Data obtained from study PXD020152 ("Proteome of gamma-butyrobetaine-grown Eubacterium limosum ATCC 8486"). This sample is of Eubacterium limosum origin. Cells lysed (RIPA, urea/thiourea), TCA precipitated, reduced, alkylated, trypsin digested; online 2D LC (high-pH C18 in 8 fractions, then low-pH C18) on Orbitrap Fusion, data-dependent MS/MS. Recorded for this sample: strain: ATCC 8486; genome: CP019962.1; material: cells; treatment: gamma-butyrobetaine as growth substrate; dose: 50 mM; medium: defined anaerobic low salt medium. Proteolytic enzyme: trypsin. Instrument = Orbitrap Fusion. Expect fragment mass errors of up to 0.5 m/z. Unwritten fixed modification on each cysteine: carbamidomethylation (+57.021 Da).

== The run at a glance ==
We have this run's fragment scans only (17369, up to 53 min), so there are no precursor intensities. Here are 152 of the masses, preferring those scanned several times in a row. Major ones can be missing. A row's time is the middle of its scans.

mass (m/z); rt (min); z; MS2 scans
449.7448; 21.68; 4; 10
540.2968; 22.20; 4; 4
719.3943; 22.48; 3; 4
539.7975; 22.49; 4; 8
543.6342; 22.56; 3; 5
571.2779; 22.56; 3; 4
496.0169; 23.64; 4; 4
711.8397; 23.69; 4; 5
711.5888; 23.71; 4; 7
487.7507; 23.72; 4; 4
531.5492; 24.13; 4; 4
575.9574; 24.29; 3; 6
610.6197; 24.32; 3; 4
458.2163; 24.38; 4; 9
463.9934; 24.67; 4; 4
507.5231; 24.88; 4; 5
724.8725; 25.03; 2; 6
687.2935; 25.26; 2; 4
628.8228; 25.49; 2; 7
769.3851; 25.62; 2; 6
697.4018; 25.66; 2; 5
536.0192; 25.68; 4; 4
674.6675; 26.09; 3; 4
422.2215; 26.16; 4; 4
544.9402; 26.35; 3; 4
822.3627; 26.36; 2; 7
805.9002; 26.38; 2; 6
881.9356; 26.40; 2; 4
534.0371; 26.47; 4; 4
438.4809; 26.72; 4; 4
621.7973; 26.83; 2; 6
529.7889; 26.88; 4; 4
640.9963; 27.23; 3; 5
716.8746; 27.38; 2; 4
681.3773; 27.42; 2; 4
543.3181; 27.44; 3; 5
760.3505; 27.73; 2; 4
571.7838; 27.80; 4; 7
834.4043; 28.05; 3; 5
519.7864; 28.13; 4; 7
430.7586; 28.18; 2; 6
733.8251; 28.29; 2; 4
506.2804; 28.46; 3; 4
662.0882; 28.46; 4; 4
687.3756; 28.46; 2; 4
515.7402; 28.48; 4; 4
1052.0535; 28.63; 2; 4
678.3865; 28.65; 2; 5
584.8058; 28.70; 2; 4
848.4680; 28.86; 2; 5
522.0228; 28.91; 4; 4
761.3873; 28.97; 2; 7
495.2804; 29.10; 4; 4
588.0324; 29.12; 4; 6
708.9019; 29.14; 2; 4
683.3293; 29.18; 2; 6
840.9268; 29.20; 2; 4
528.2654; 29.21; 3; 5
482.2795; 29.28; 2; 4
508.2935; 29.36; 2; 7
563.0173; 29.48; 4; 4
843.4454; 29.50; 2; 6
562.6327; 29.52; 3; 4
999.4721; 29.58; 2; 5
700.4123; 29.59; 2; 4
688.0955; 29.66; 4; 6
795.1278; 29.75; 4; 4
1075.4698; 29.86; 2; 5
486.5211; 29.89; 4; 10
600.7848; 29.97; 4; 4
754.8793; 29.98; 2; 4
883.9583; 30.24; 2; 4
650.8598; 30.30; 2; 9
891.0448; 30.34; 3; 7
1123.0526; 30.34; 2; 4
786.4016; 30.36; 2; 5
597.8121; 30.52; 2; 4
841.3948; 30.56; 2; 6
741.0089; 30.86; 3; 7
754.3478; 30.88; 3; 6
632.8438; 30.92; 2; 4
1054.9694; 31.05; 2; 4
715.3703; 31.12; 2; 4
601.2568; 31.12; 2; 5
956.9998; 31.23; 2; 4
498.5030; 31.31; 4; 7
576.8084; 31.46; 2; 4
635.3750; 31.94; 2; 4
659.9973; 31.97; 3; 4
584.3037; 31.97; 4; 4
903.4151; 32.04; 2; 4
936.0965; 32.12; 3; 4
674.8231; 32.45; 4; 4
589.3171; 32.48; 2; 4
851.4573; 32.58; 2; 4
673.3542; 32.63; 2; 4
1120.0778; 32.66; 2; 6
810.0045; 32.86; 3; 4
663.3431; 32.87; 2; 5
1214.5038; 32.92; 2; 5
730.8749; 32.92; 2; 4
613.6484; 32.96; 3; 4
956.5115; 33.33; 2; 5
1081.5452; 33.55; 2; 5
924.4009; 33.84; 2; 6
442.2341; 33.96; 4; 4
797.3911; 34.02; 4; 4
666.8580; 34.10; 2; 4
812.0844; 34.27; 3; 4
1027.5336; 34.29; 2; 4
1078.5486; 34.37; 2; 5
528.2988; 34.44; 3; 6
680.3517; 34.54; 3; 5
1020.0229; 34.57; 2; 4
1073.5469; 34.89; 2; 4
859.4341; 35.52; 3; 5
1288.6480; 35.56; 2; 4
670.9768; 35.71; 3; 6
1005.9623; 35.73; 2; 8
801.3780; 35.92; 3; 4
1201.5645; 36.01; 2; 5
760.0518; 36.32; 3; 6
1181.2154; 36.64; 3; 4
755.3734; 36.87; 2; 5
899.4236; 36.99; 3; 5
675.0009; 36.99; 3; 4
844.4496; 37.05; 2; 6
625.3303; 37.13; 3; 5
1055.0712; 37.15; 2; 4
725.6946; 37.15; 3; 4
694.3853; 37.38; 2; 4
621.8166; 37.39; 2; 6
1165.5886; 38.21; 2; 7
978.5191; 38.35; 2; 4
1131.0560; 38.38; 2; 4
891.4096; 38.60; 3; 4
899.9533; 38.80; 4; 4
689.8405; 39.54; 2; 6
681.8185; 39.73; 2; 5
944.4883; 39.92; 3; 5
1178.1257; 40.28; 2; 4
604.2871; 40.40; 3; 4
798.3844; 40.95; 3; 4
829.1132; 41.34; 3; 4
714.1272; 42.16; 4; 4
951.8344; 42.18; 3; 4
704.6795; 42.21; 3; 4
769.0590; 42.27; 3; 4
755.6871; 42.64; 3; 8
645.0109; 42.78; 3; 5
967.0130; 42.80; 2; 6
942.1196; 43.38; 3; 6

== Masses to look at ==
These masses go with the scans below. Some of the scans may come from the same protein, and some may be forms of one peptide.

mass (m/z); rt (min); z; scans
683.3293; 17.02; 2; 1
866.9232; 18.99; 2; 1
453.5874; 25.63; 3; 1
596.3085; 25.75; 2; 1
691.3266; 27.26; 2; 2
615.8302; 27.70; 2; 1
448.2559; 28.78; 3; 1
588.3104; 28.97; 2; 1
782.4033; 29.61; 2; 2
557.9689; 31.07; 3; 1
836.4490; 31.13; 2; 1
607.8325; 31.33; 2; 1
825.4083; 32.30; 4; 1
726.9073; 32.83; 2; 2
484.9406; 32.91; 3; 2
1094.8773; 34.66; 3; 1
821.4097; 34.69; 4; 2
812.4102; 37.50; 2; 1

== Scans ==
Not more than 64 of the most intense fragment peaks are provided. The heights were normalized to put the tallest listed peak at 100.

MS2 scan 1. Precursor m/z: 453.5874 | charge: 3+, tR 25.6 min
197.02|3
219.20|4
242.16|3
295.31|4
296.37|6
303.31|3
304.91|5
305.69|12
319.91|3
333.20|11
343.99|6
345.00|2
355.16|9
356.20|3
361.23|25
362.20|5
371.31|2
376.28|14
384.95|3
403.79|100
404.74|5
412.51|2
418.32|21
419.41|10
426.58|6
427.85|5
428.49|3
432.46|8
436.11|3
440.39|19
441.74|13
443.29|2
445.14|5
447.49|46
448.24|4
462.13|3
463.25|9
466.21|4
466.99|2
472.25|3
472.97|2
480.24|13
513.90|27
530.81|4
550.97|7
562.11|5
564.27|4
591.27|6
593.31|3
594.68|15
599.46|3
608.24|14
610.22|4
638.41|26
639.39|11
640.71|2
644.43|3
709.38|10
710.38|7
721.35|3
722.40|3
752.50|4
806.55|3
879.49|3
Annotation: y(3) (333.20), y(6)^2 (361.23), b(7)^2 (376.28), b(8)^2 (440.39), precursor-18^3 (447.49), y(4)-17 (463.25), y(4) (480.24), b(9)^2 (513.90), y(9)^2 (530.81), y(5) (608.24), b(6) (638.41), b(6) 13C (639.39), y(6) (721.35), b(8) (879.49)
Top hit: KGLEPILQM[+15.9949]TGR
ID confidence: high
Could also be: n/a

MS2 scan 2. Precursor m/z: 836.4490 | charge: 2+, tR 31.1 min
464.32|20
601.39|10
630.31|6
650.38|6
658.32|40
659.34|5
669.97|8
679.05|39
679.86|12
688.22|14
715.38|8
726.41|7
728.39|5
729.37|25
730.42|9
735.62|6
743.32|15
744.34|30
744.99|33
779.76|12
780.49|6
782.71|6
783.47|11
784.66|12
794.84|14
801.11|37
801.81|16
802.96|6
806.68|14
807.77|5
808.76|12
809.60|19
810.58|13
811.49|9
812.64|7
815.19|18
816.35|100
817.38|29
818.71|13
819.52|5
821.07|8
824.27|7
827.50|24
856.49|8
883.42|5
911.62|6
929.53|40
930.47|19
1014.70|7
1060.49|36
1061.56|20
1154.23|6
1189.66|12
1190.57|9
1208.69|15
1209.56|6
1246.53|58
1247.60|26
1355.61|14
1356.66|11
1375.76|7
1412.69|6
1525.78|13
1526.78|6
Annotation: y(4) (464.32), y(5) (601.39), y(6) (658.32), y(6) 13C (659.34), a(7) (715.38), b(7)-17 (726.41), y(7) (729.37), y(7) 13C (730.42), b(7) (743.32), y(14)^2 (744.34), y(15)^2 (779.76), y(8) (816.35), y(8) 13C (817.38), precursor-18^2 (827.50), b(8) (856.49), y(9) (929.53), y(9) 13C (930.47), y(10) (1060.49), y(10) 13C (1061.56), y(11) (1189.66), b(12) (1208.69), b(12) 13C (1209.56), y(12) (1246.53), y(12) 13C (1247.60), b(13) (1355.61), b(14) (1412.69), b(15) (1525.78), b(15) 13C (1526.78)
Top hit: IAIQGEMLSAGHFGIK
ID confidence: high
Could also be: n/a

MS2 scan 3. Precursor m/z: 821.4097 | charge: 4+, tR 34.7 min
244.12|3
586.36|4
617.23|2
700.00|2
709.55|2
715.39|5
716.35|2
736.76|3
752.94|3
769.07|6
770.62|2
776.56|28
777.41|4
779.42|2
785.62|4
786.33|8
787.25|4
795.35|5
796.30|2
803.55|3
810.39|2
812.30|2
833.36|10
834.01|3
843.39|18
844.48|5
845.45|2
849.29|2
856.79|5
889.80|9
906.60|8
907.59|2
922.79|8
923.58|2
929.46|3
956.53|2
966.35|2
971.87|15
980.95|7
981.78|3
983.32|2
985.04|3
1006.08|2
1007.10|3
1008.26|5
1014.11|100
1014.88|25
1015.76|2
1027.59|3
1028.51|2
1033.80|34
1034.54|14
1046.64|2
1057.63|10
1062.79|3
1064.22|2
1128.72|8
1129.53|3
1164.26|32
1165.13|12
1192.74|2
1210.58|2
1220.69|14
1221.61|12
Annotation: y(2) (244.12), y(5) (586.36), b(6) (617.23), y(6) (715.39), y(6) 13C (716.35), y(15)^2 (769.07), b(22)^3 (776.56), y(7) (786.33), y(7) 13C (787.25), b(24)^3 (833.36), y(8) (843.39), y(8) 13C (844.48), y(25)^3 (889.80), y(17)^2 (906.60), y(26)^3 (922.79), b(9) (929.46), y(9) (956.53), y(27)^3 (971.87), b(29)^3 (1014.11), y(10) (1027.59), y(10) 13C (1028.51), y(29)^3 (1033.80), b(10) (1057.63), b(21)^2 (1128.72), b(22)^2 (1164.26), b(23)^2 (1220.69)
Top hit: IAGEFVAQLKEEGVCDGAHIMAIGAEENVPK
ID confidence: high
Could also be: n/a

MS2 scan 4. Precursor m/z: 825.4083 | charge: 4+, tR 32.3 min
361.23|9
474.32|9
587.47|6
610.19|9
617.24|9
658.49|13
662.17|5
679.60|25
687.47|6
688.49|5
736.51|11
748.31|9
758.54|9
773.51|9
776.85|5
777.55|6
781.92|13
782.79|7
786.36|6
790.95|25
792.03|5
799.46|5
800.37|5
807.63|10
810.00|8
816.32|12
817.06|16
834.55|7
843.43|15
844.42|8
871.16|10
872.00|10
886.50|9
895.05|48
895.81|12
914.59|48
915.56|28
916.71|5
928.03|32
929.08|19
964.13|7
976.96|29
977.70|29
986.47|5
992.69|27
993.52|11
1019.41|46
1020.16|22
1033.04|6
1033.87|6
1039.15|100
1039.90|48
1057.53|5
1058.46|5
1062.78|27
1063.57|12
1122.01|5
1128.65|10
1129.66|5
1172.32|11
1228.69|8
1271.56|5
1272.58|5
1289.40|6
Compared with scan 3, this peptide measures about 15.99 Da heavier. The peaks in common include scan 3's b(6), b(10), y(7) and y(8). Moved by the same mass, divided by the ion's charge: that scan's b(22)^2 to 1172.32, b(22)^3 to 781.92, b(23)^2 to 1228.69, b(29)^3 to 1019.41, y(15)^2 to 776.85.
Annotation: y(17)^3 (610.19), b(6) (617.24), b(12)^2 (658.49), y(19)^3 (662.17), b(14)^2 (736.51), y(14)^2 or y(21)^3 (748.31), y(15)^2 (776.85), b(22)^3 (781.92), y(7) (786.36), y(22)^3 (790.95), b(8)-17 (799.46), b(8) or b(15)^2 (816.32), y(16)^2 (834.55), y(8) (843.43), y(8) 13C (844.42), y(24)^3 (871.16), y(25)^3 (895.05), y(17)^2 (914.59), y(26)^3 (928.03), y(18)^2 (964.13), y(27)^3 (976.96), y(19)^2 (992.69), b(29)^3 (1019.41), y(29)^3 (1039.15), b(10) (1057.53), y(30)^3 or b(20)^2 (1062.78), b(22)^2 (1172.32), b(23)^2 (1228.69)
Top hit: IAGEFVAQLKEEGVCDGAHIM[+15.9949]AIGAEENVPK
ID confidence: high
Could also be: n/a

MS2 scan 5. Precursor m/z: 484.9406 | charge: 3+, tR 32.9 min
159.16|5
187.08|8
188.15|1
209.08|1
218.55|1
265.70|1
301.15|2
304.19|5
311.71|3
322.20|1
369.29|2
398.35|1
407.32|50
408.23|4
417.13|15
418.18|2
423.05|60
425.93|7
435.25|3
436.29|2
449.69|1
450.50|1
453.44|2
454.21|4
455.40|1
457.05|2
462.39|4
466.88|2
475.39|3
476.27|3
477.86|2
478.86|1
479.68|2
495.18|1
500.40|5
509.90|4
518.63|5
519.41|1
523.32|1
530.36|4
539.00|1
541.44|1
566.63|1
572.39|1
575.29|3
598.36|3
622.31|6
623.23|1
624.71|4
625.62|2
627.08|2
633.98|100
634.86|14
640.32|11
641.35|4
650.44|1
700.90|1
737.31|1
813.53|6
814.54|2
Annotation: a(2) (159.16), b(2) (187.08), y(2) (304.19), b(7)-18^2 (311.71), y(7)^2 (407.32), y(3) (417.13), y(3) 13C (418.18), b(5) (454.21), b(5) 13C (455.40), b(10)^2 (462.39), y(9)^2 (500.40), b(11)-18^2 (509.90), y(4) (530.36), b(12)^2 (575.29), b(7)-18 (622.31), b(7)-18 13C (623.23), y(12)^2 (633.98), b(7) (640.32), b(7) 13C (641.35), y(7) (813.53), y(7) 13C (814.54)
Top hit: SVPGISVPDALIER
ID confidence: high
Could also be: n/a

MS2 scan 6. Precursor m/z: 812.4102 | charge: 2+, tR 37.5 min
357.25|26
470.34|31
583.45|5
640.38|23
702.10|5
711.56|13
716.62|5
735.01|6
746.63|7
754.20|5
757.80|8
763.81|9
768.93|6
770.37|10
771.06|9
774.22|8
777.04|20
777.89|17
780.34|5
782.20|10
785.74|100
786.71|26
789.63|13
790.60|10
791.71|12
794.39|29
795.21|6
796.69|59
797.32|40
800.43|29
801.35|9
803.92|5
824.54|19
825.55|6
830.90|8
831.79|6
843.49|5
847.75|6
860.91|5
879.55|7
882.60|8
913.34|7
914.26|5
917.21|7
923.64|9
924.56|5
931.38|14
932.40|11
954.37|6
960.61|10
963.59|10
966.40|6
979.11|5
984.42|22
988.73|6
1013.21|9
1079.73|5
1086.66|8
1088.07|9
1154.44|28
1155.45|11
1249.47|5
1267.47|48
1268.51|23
Annotation: y(3) (357.25), y(4) (470.34), y(5) (583.45), y(6) (640.38), y(7) (711.56), b(6)-18 (782.20), y(8) (824.54), y(8) 13C (825.55), b(7) (913.34), y(9) (923.64), y(9) 13C (924.56), b(8)-18 (966.40), b(8) (984.42), y(10) (1086.66), b(10) (1154.44), b(10) 13C (1155.45), b(11)-18 (1249.47), b(11) (1267.47), b(11) 13C (1268.51)
Top hit: DM[+15.9949]DCYVLAGIIPLK
ID confidence: high
Could also be: n/a

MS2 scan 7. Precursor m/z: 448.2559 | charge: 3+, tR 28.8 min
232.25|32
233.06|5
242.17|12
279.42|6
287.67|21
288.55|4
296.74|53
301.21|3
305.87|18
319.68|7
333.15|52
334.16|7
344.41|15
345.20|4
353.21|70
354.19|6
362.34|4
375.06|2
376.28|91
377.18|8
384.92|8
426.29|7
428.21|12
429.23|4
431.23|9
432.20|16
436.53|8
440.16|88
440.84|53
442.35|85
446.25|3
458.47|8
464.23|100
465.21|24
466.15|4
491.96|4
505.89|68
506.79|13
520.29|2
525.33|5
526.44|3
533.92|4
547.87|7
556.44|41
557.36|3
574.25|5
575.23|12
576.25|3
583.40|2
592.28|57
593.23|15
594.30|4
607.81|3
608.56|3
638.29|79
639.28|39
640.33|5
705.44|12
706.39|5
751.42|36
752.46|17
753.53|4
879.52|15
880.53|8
Relative to scan 1, this peptide measures about 15.99 Da lighter. The peaks in common include that scan's b(6), b(7)^2, b(8), b(8)^2 and y(3). Shifted by that mass, divided by the ion's charge: scan 1's b(9)^2 to 505.89, y(4) to 464.23, y(5) to 592.28, y(6) to 705.44, y(6)^2 to 353.21.
Annotation: y(2) (232.25), y(5)^2 (296.74), b(6)^2 (319.68), y(3) (333.15), y(6)-18^2 (344.41), y(6)^2 (353.21), b(7)^2 (376.28), b(4) (428.21), b(4) 13C (429.23), b(8)-18^2 (431.23), b(8)^2 (440.16), precursor-18^3 (442.35), y(4)-18 (446.25), y(8)^2 (458.47), y(4) (464.23), y(4) 13C (465.21), b(9)^2 (505.89), b(5) (525.33), b(10)^2 (556.44), y(5)-18 (574.25), y(5)-17 (575.23), y(5)-17 13C (576.25), y(5) (592.28), y(5) 13C (593.23), y(11)^2 (607.81), b(6) (638.29), b(6) 13C (639.28), y(6) (705.44), y(6) 13C (706.39), b(7) (751.42), b(7) 13C (752.46), b(8) (879.52), b(8) 13C (880.53)
Top hit: KGLEPILQMTGR
ID confidence: high
Could also be: n/a

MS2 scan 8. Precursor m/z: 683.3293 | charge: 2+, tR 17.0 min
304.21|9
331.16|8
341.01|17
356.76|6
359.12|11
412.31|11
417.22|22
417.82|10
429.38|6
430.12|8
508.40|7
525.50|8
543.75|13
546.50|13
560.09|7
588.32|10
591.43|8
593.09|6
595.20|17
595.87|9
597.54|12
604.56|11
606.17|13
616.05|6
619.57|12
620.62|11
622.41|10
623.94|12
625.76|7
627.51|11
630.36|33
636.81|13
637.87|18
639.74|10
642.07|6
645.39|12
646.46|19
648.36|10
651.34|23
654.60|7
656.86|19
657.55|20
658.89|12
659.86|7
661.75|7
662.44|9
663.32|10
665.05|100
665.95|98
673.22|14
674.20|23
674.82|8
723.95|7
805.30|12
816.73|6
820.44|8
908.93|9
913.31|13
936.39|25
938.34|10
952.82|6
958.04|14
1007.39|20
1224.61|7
Annotation: y(2) (304.21), a(4) (331.16), b(4)-18 (341.01), b(4) (359.12), b(5)-18 (412.31), y(3) (417.22), b(5) (430.12), y(4) (546.50), y(10)^2 (604.56), y(5) (645.39), precursor-18^2 (674.20), y(6) (805.30), b(8) (820.44), y(7) (936.39), y(8) (1007.39)
Top hit: ASSLAMCVELER
ID confidence: high
Could also be: n/a

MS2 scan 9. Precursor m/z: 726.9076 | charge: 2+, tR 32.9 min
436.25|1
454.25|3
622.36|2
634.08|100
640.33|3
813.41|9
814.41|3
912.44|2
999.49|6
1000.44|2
The same neutral mass as scan 5, at another charge and at about the same time. Recurring here: scan 5's b(5), b(7), y(7) and y(12)^2.
Annotation: b(5)-18 (436.25), b(5) (454.25), b(7)-18 (622.36), y(12)^2 (634.08), b(7) (640.33), y(7) (813.41), y(7) 13C (814.41), y(8) (912.44), y(9) (999.49), y(9) 13C (1000.44)
Top hit: SVPGISVPDALIER
ID confidence: fairly high
Could also be: n/a

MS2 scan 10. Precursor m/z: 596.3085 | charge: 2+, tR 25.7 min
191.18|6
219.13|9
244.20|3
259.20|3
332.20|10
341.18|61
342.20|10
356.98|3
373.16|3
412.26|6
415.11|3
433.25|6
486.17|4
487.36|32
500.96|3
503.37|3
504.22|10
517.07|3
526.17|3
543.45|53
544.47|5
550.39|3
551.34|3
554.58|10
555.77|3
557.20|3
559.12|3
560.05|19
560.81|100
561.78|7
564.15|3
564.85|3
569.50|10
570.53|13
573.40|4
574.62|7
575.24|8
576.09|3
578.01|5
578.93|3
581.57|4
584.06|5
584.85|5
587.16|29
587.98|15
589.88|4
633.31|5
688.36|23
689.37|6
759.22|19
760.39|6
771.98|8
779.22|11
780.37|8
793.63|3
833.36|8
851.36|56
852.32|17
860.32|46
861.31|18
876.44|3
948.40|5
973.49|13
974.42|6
Annotation: a(2) (191.18), b(2) (219.13), y(2) (244.20), b(3) (332.20), y(3) (341.18), y(4) (412.26), b(4)-18 (415.11), b(4) (433.25), b(5)-18 (486.17), y(9)^2 (487.36), b(5) (504.22), precursor-18^2 (587.16), b(6) (633.31), y(6) (688.36), y(6) 13C (689.37), y(7) (759.22), y(7) 13C (760.39), b(7) (780.37), b(8)-18 (833.36), b(8) (851.36), b(8) 13C (852.32), y(8) (860.32), y(8) 13C (861.31), b(9) (948.40), y(9) (973.49), y(9) 13C (974.42)
Top hit: FAITAEM[+15.9949]APPK
ID confidence: high
Could also be: n/a

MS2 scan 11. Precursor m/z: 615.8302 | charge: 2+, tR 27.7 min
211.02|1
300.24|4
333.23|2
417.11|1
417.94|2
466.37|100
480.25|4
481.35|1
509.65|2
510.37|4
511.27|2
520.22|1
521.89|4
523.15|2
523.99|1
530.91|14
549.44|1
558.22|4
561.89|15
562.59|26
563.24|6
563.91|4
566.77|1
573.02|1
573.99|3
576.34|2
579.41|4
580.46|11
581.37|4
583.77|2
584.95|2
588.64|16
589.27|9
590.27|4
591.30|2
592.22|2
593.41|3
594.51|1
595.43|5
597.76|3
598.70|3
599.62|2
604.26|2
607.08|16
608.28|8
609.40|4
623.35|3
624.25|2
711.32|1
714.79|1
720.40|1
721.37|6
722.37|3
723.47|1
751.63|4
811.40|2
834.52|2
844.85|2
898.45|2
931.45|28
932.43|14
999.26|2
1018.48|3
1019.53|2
Relative to scan 1, the neutral mass is about 128.09 Da lighter. Recurring here: that scan's y(3), y(4), y(6) and y(9)^2. Moved by the same mass: that scan's b(6) to 510.37 (b(5) here), b(8) to 751.63 (b(7) here).
Annotation: b(3) (300.24), y(3) (333.23), y(8)^2 (466.37), y(4) (480.25), y(4) 13C (481.35), b(5) (510.37), y(9)^2 (530.91), a(6) (595.43), precursor-18^2 (607.08), b(6) (623.35), y(6) (721.37), y(6) 13C (722.37), b(7) (751.63), b(8) (898.45), y(8) (931.45), y(8) 13C (932.43)
Top hit: GLEPILQM[+15.9949]TGR
ID confidence: high
Could also be: n/a

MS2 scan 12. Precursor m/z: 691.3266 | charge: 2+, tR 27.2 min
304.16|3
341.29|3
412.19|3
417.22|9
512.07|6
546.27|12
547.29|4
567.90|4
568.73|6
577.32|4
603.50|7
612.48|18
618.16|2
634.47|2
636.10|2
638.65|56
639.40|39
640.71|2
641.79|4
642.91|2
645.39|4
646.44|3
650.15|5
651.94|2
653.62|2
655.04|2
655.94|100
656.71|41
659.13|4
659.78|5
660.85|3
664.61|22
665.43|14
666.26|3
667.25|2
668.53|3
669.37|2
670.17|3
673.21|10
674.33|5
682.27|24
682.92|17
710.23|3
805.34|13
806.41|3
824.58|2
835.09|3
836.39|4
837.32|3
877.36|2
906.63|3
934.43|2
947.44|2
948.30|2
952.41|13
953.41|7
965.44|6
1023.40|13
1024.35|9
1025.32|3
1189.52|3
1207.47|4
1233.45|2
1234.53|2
Relative to scan 8, this peptide measures about 15.99 Da heavier. Shared peaks include scan 8's y(2), y(3), y(4), y(5) and y(6). Shifted by that mass, divided by the ion's charge: that scan's b(8) to 836.39, y(7) to 952.41, y(8) to 1023.40, y(10)^2 to 612.48.
Annotation: y(2) (304.16), b(4)-18 (341.29), b(5)-18 (412.19), y(3) (417.22), y(4) (546.27), y(4) 13C (547.29), y(9)^2 (568.73), b(6) (577.32), y(10)^2 (612.48), y(5) (645.39), y(11)^2 (655.94), precursor-18^2 (682.27), y(6) (805.34), y(6) 13C (806.41), b(8) (836.39), b(8) 13C (837.32), y(7)-18 (934.43), b(9)-18 (947.44), y(7) (952.41), y(7) 13C (953.41), b(9) (965.44), y(8) (1023.40), y(8) 13C (1024.35), b(11)-18 (1189.52), b(11) (1207.47)
Top hit: ASSLAM[+15.9949]CVELER
ID confidence: high
Could also be: n/a

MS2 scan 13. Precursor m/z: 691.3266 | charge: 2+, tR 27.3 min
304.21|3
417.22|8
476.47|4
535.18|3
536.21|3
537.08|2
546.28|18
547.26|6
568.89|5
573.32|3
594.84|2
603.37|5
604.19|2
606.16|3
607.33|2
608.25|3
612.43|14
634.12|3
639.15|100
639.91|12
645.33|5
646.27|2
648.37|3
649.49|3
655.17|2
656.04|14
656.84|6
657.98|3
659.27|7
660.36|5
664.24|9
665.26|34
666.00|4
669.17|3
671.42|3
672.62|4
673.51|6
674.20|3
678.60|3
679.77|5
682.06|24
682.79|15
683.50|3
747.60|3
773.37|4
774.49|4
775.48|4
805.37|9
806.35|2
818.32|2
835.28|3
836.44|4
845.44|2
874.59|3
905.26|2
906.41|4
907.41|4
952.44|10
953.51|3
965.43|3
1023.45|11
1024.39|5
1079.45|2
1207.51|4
The same precursor as scan 12 and at about the same time. Recurring here: scan 12's y(3), y(4), y(5), y(6), y(7), y(8), y(10)^2 and y(11)^2.
Annotation: y(2) (304.21), y(3) (417.22), y(4) (546.28), y(4) 13C (547.26), y(10)^2 (612.43), y(5) (645.33), y(5) 13C (646.27), y(11)^2 (656.04), precursor-18^2 (682.06), y(6) (805.37), y(6) 13C (806.35), b(8)-18 (818.32), b(8) (836.44), y(7) (952.44), y(7) 13C (953.51), b(9) (965.43), y(8) (1023.45), y(8) 13C (1024.39), b(11) (1207.51)
Top hit: ASSLAM[+15.9949]CVELER
ID confidence: high
Could also be: n/a

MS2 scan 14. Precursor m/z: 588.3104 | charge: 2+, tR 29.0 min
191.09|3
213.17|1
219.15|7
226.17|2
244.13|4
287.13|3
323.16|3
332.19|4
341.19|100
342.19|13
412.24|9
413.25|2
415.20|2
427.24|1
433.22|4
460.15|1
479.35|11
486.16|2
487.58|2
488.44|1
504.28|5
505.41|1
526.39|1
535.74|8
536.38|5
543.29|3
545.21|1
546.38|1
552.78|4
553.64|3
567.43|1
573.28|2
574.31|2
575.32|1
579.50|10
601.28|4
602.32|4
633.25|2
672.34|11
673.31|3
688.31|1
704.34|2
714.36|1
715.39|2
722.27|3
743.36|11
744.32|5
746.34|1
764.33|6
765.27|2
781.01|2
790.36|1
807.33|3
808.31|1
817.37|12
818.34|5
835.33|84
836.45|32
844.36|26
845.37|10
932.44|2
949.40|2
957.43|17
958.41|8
Compared with scan 10, the neutral mass is about 16.00 Da lighter. Recurring here: scan 10's b(2), b(3), b(4), b(5), b(6), y(2), y(3) and y(4). Moved by the same mass: that scan's b(7) to 764.33, b(8) to 835.33, b(9) to 932.44, y(6) to 672.34, y(7) to 743.36.
Annotation: a(2) (191.09), b(2) (219.15), y(2) (244.13), y(3)-18 (323.16), b(3) (332.19), y(3) (341.19), y(4) (412.24), y(4) 13C (413.25), b(4) (433.22), y(9)^2 (479.35), b(5)-18 (486.16), b(5) (504.28), b(5) 13C (505.41), y(5) (543.29), precursor-18^2 (579.50), b(6) (633.25), y(6) (672.34), y(6) 13C (673.31), y(7) (743.36), y(7) 13C (744.32), b(7) (764.33), b(7) 13C (765.27), b(8)-18 (817.37), b(8)-18 13C (818.34), b(8) (835.33), b(8) 13C (836.45), y(8) (844.36), y(8) 13C (845.37), b(9) (932.44), y(9) (957.43), y(9) 13C (958.41)
Top hit: FAITAEMAPPK
ID confidence: high
Could also be: n/a

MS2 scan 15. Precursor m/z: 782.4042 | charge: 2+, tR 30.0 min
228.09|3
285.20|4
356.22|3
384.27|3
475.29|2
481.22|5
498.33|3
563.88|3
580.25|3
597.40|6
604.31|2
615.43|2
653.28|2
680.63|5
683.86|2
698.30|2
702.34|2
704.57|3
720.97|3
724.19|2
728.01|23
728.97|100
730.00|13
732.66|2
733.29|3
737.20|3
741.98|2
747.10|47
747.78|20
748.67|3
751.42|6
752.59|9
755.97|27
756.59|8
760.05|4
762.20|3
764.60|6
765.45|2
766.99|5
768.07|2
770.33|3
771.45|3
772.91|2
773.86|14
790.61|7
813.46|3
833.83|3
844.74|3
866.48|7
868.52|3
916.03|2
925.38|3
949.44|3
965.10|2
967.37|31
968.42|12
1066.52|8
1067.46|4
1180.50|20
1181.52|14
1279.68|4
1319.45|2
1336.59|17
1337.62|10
Annotation: b(3) (285.20), a(4) (356.22), b(4) (384.27), y(5) (475.29), b(5)-17 (481.22), b(5) (498.33), b(6)-17 (580.25), b(6) (597.40), y(6) (604.31), b(7) (698.30), y(7) (751.42), b(8) (813.46), y(8) (866.48), y(9)-18 (949.44), y(9) (967.37), y(9) 13C (968.42), y(10) (1066.52), y(10) 13C (1067.46), y(11) (1180.50), y(11) 13C (1181.52), y(12) (1279.68), y(13) (1336.59), y(13) 13C (1337.62)
Top hit: VQGVNVTDFQ[+0.9840]SAAVK
ID confidence: high
Could also be: n/a

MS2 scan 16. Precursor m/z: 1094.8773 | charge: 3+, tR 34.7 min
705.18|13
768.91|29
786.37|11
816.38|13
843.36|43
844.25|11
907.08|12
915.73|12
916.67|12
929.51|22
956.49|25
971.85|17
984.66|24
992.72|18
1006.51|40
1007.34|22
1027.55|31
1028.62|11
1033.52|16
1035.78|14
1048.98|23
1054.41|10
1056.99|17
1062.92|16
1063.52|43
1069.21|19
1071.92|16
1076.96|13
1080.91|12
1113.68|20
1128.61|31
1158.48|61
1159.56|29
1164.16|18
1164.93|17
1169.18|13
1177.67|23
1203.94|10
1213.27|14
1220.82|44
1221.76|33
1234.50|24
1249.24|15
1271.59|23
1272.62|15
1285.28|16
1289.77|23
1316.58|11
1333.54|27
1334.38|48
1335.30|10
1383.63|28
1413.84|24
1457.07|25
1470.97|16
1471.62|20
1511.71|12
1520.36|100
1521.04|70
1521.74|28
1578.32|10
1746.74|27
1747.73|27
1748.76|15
Same neutral mass as scan 3, at another charge and at about the same time. Recurring here: scan 3's b(21)^2, b(22)^2, b(23)^2, y(7), y(8), y(9), y(10) and y(15)^2.
Annotation: y(15)^2 (768.91), y(7) (786.37), b(8) or b(15)^2 (816.38), y(8) (843.36), y(8) 13C (844.25), y(9) (956.49), y(19)^2 (984.66), b(19)^2 (1006.51), y(10) (1027.55), y(10) 13C (1028.62), y(20)^2 (1048.98), b(20)^2 (1062.92), y(21)^2 (1113.68), b(21)^2 (1128.61), y(11) (1158.48), y(11) 13C (1159.56), b(22)^2 (1164.16), y(22)^2 (1177.67), b(23)^2 (1220.82), y(23)^2 (1234.50), b(24)^2 (1249.24), y(12) (1271.59), y(12) 13C (1272.62), y(25)^2 (1333.54), y(26)^2 (1383.63), b(27)^2 (1413.84), b(28)^2 (1470.97), b(14) (1471.62), b(29)^2 (1520.36), y(28)^2 (1521.04), b(16) (1746.74), b(16) 13C (1747.73)
Top hit: IAGEFVAQLKEEGVCDGAHIMAIGAEENVPK
ID confidence: high
Could also be: n/a

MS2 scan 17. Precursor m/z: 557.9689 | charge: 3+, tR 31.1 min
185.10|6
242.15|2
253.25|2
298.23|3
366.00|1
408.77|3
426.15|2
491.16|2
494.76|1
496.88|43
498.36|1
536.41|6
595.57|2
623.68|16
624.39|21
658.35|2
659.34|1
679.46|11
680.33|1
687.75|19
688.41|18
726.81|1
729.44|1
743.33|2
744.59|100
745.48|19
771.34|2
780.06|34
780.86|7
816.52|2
Same neutral mass as scan 2, at another charge and at about the same time. Recurring here: scan 2's b(7), y(6), y(7), y(8), y(14)^2 and y(15)^2.
Annotation: b(2) (185.10), b(3) (298.23), y(8)^2 (408.77), y(14)^3 (496.88), b(11)^2 (536.41), y(11)^2 (595.57), y(12)^2 (623.68), y(6) (658.35), y(6) 13C (659.34), y(13)^2 (687.75), y(7) (729.44), b(7) (743.33), y(14)^2 (744.59), y(15)^2 (780.06), y(8) (816.52)
Top hit: IAIQGEMLSAGHFGIK
ID confidence: high
Could also be: n/a

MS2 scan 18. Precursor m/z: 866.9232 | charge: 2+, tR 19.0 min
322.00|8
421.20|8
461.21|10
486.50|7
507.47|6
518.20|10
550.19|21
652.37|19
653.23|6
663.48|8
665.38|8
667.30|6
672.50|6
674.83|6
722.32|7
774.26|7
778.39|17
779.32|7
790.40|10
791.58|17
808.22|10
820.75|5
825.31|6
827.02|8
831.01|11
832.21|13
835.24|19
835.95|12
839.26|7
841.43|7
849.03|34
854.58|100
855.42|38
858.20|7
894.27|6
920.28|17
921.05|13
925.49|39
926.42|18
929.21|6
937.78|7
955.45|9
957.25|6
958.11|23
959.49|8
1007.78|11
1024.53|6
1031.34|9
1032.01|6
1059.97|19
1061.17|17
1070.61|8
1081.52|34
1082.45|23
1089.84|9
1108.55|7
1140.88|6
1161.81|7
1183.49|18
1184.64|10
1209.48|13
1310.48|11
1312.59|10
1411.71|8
Annotation: y(2) (322.00), y(3) (421.20), y(4) (550.19), b(5) (652.37), b(5) 13C (653.23), y(5) (663.48), y(6) (778.39), y(6) 13C (779.32), b(7)-18 (790.40), b(7) (808.22), y(7) (925.49), y(7) 13C (926.42), b(8) (955.45), y(8) (1024.53), b(9) (1070.61), y(9) (1081.52), y(9) 13C (1082.45), b(10) (1183.49), b(10) 13C (1184.64), y(10) (1209.48), y(11) (1310.48), b(11) (1312.59), b(12) (1411.71)
Top hit: FFQTQGVFDIEVM[+15.9949]R
ID confidence: high
Could also be: n/a

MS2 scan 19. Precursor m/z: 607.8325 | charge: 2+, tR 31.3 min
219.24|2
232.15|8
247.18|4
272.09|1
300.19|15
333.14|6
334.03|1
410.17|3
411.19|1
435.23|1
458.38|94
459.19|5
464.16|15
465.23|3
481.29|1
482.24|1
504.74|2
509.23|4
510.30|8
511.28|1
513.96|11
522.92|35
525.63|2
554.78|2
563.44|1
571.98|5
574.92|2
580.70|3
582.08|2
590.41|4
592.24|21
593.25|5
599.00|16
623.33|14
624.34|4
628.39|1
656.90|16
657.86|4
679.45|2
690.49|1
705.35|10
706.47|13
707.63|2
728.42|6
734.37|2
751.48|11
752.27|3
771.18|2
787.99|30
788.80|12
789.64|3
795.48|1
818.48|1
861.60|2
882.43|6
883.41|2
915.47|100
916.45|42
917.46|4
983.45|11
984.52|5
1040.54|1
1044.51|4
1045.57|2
Compared with scan 11, this peptide measures about 16.00 Da lighter. The peaks in common include that scan's b(3), b(5), b(6), b(7) and y(3). Moved by the same mass, divided by the ion's charge: that scan's b(8) to 882.43, y(4) to 464.16, y(6) to 705.35, y(8) to 915.47, y(8)^2 to 458.38.
Annotation: y(2) (232.15), b(3) (300.19), y(3) (333.14), y(8)^2 (458.38), y(4) (464.16), y(4) 13C (465.23), b(5) (510.30), b(5) 13C (511.28), y(9)-18^2 (513.96), y(9)^2 (522.92), y(5) (592.24), y(5) 13C (593.25), precursor-18^2 (599.00), b(6) (623.33), b(6) 13C (624.34), y(6) (705.35), b(7) (751.48), b(8) (882.43), b(8) 13C (883.41), y(8) (915.47), y(8) 13C (916.45), b(9) (983.45), b(9) 13C (984.52), b(10) (1040.54), y(9) (1044.51), y(9) 13C (1045.57)
Top hit: GLEPILQMTGR
ID confidence: high
Could also be: n/a

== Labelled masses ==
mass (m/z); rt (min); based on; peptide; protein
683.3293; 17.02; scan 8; ASSLAMCVELER; Methylenetetrahydrofolate reductase (A0AAC9QY83)
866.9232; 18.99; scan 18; FFQTQGVFDIEVM[+15.9949]R; Methylenetetrahydrofolate reductase (A0AAC9QY83)
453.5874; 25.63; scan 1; KGLEPILQM[+15.9949]TGR; Methylenetetrahydrofolate reductase (A0AAC9QY83)
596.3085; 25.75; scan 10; FAITAEM[+15.9949]APPK; Methylenetetrahydrofolate reductase (A0AAC9QY83)
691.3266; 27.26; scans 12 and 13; ASSLAM[+15.9949]CVELER; Methylenetetrahydrofolate reductase (A0AAC9QY83)
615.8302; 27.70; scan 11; GLEPILQM[+15.9949]TGR; Methylenetetrahydrofolate reductase (A0AAC9QY83)
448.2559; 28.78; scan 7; KGLEPILQMTGR; Methylenetetrahydrofolate reductase (A0AAC9QY83)
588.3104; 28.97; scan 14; FAITAEMAPPK; Methylenetetrahydrofolate reductase (A0AAC9QY83)
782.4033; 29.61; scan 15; VQGVNVTDFQ[+0.9840]SAAVK; Methylenetetrahydrofolate reductase (A0AAC9QY83)
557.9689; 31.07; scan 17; IAIQGEMLSAGHFGIK; Methylenetetrahydrofolate reductase (A0AAC9QY83)
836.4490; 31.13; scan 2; IAIQGEMLSAGHFGIK; Methylenetetrahydrofolate reductase (A0AAC9QY83)
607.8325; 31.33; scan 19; GLEPILQMTGR; Methylenetetrahydrofolate reductase (A0AAC9QY83)
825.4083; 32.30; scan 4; IAGEFVAQLKEEGVCDGAHIM[+15.9949]AIGAEENVPK; Methylenetetrahydrofolate reductase (A0AAC9QY83)
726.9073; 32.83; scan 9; SVPGISVPDALIER; Methylenetetrahydrofolate reductase (A0AAC9QY83)
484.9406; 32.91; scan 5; SVPGISVPDALIER; Methylenetetrahydrofolate reductase (A0AAC9QY83)
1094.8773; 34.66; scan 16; IAGEFVAQLKEEGVCDGAHIMAIGAEENVPK; Methylenetetrahydrofolate reductase (A0AAC9QY83)
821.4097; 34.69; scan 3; IAGEFVAQLKEEGVCDGAHIMAIGAEENVPK; Methylenetetrahydrofolate reductase (A0AAC9QY83)
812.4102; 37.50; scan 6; DM[+15.9949]DCYVLAGIIPLK; Methylenetetrahydrofolate reductase (A0AAC9QY83)

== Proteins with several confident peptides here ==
- Scans 1, 2, 3, 4, 5, 6, 7, 8, 9, 10, 11, 12, 13, 14, 15, 16, 17, 18 and 19: 10 peptides of Methylenetetrahydrofolate reductase (B2M23_04865, A0AAC9QY83). These scans cover residues 14-24, 42-80, 85-100, 183-196, 204-217, 228-241 and 255-285 of its 292 residues.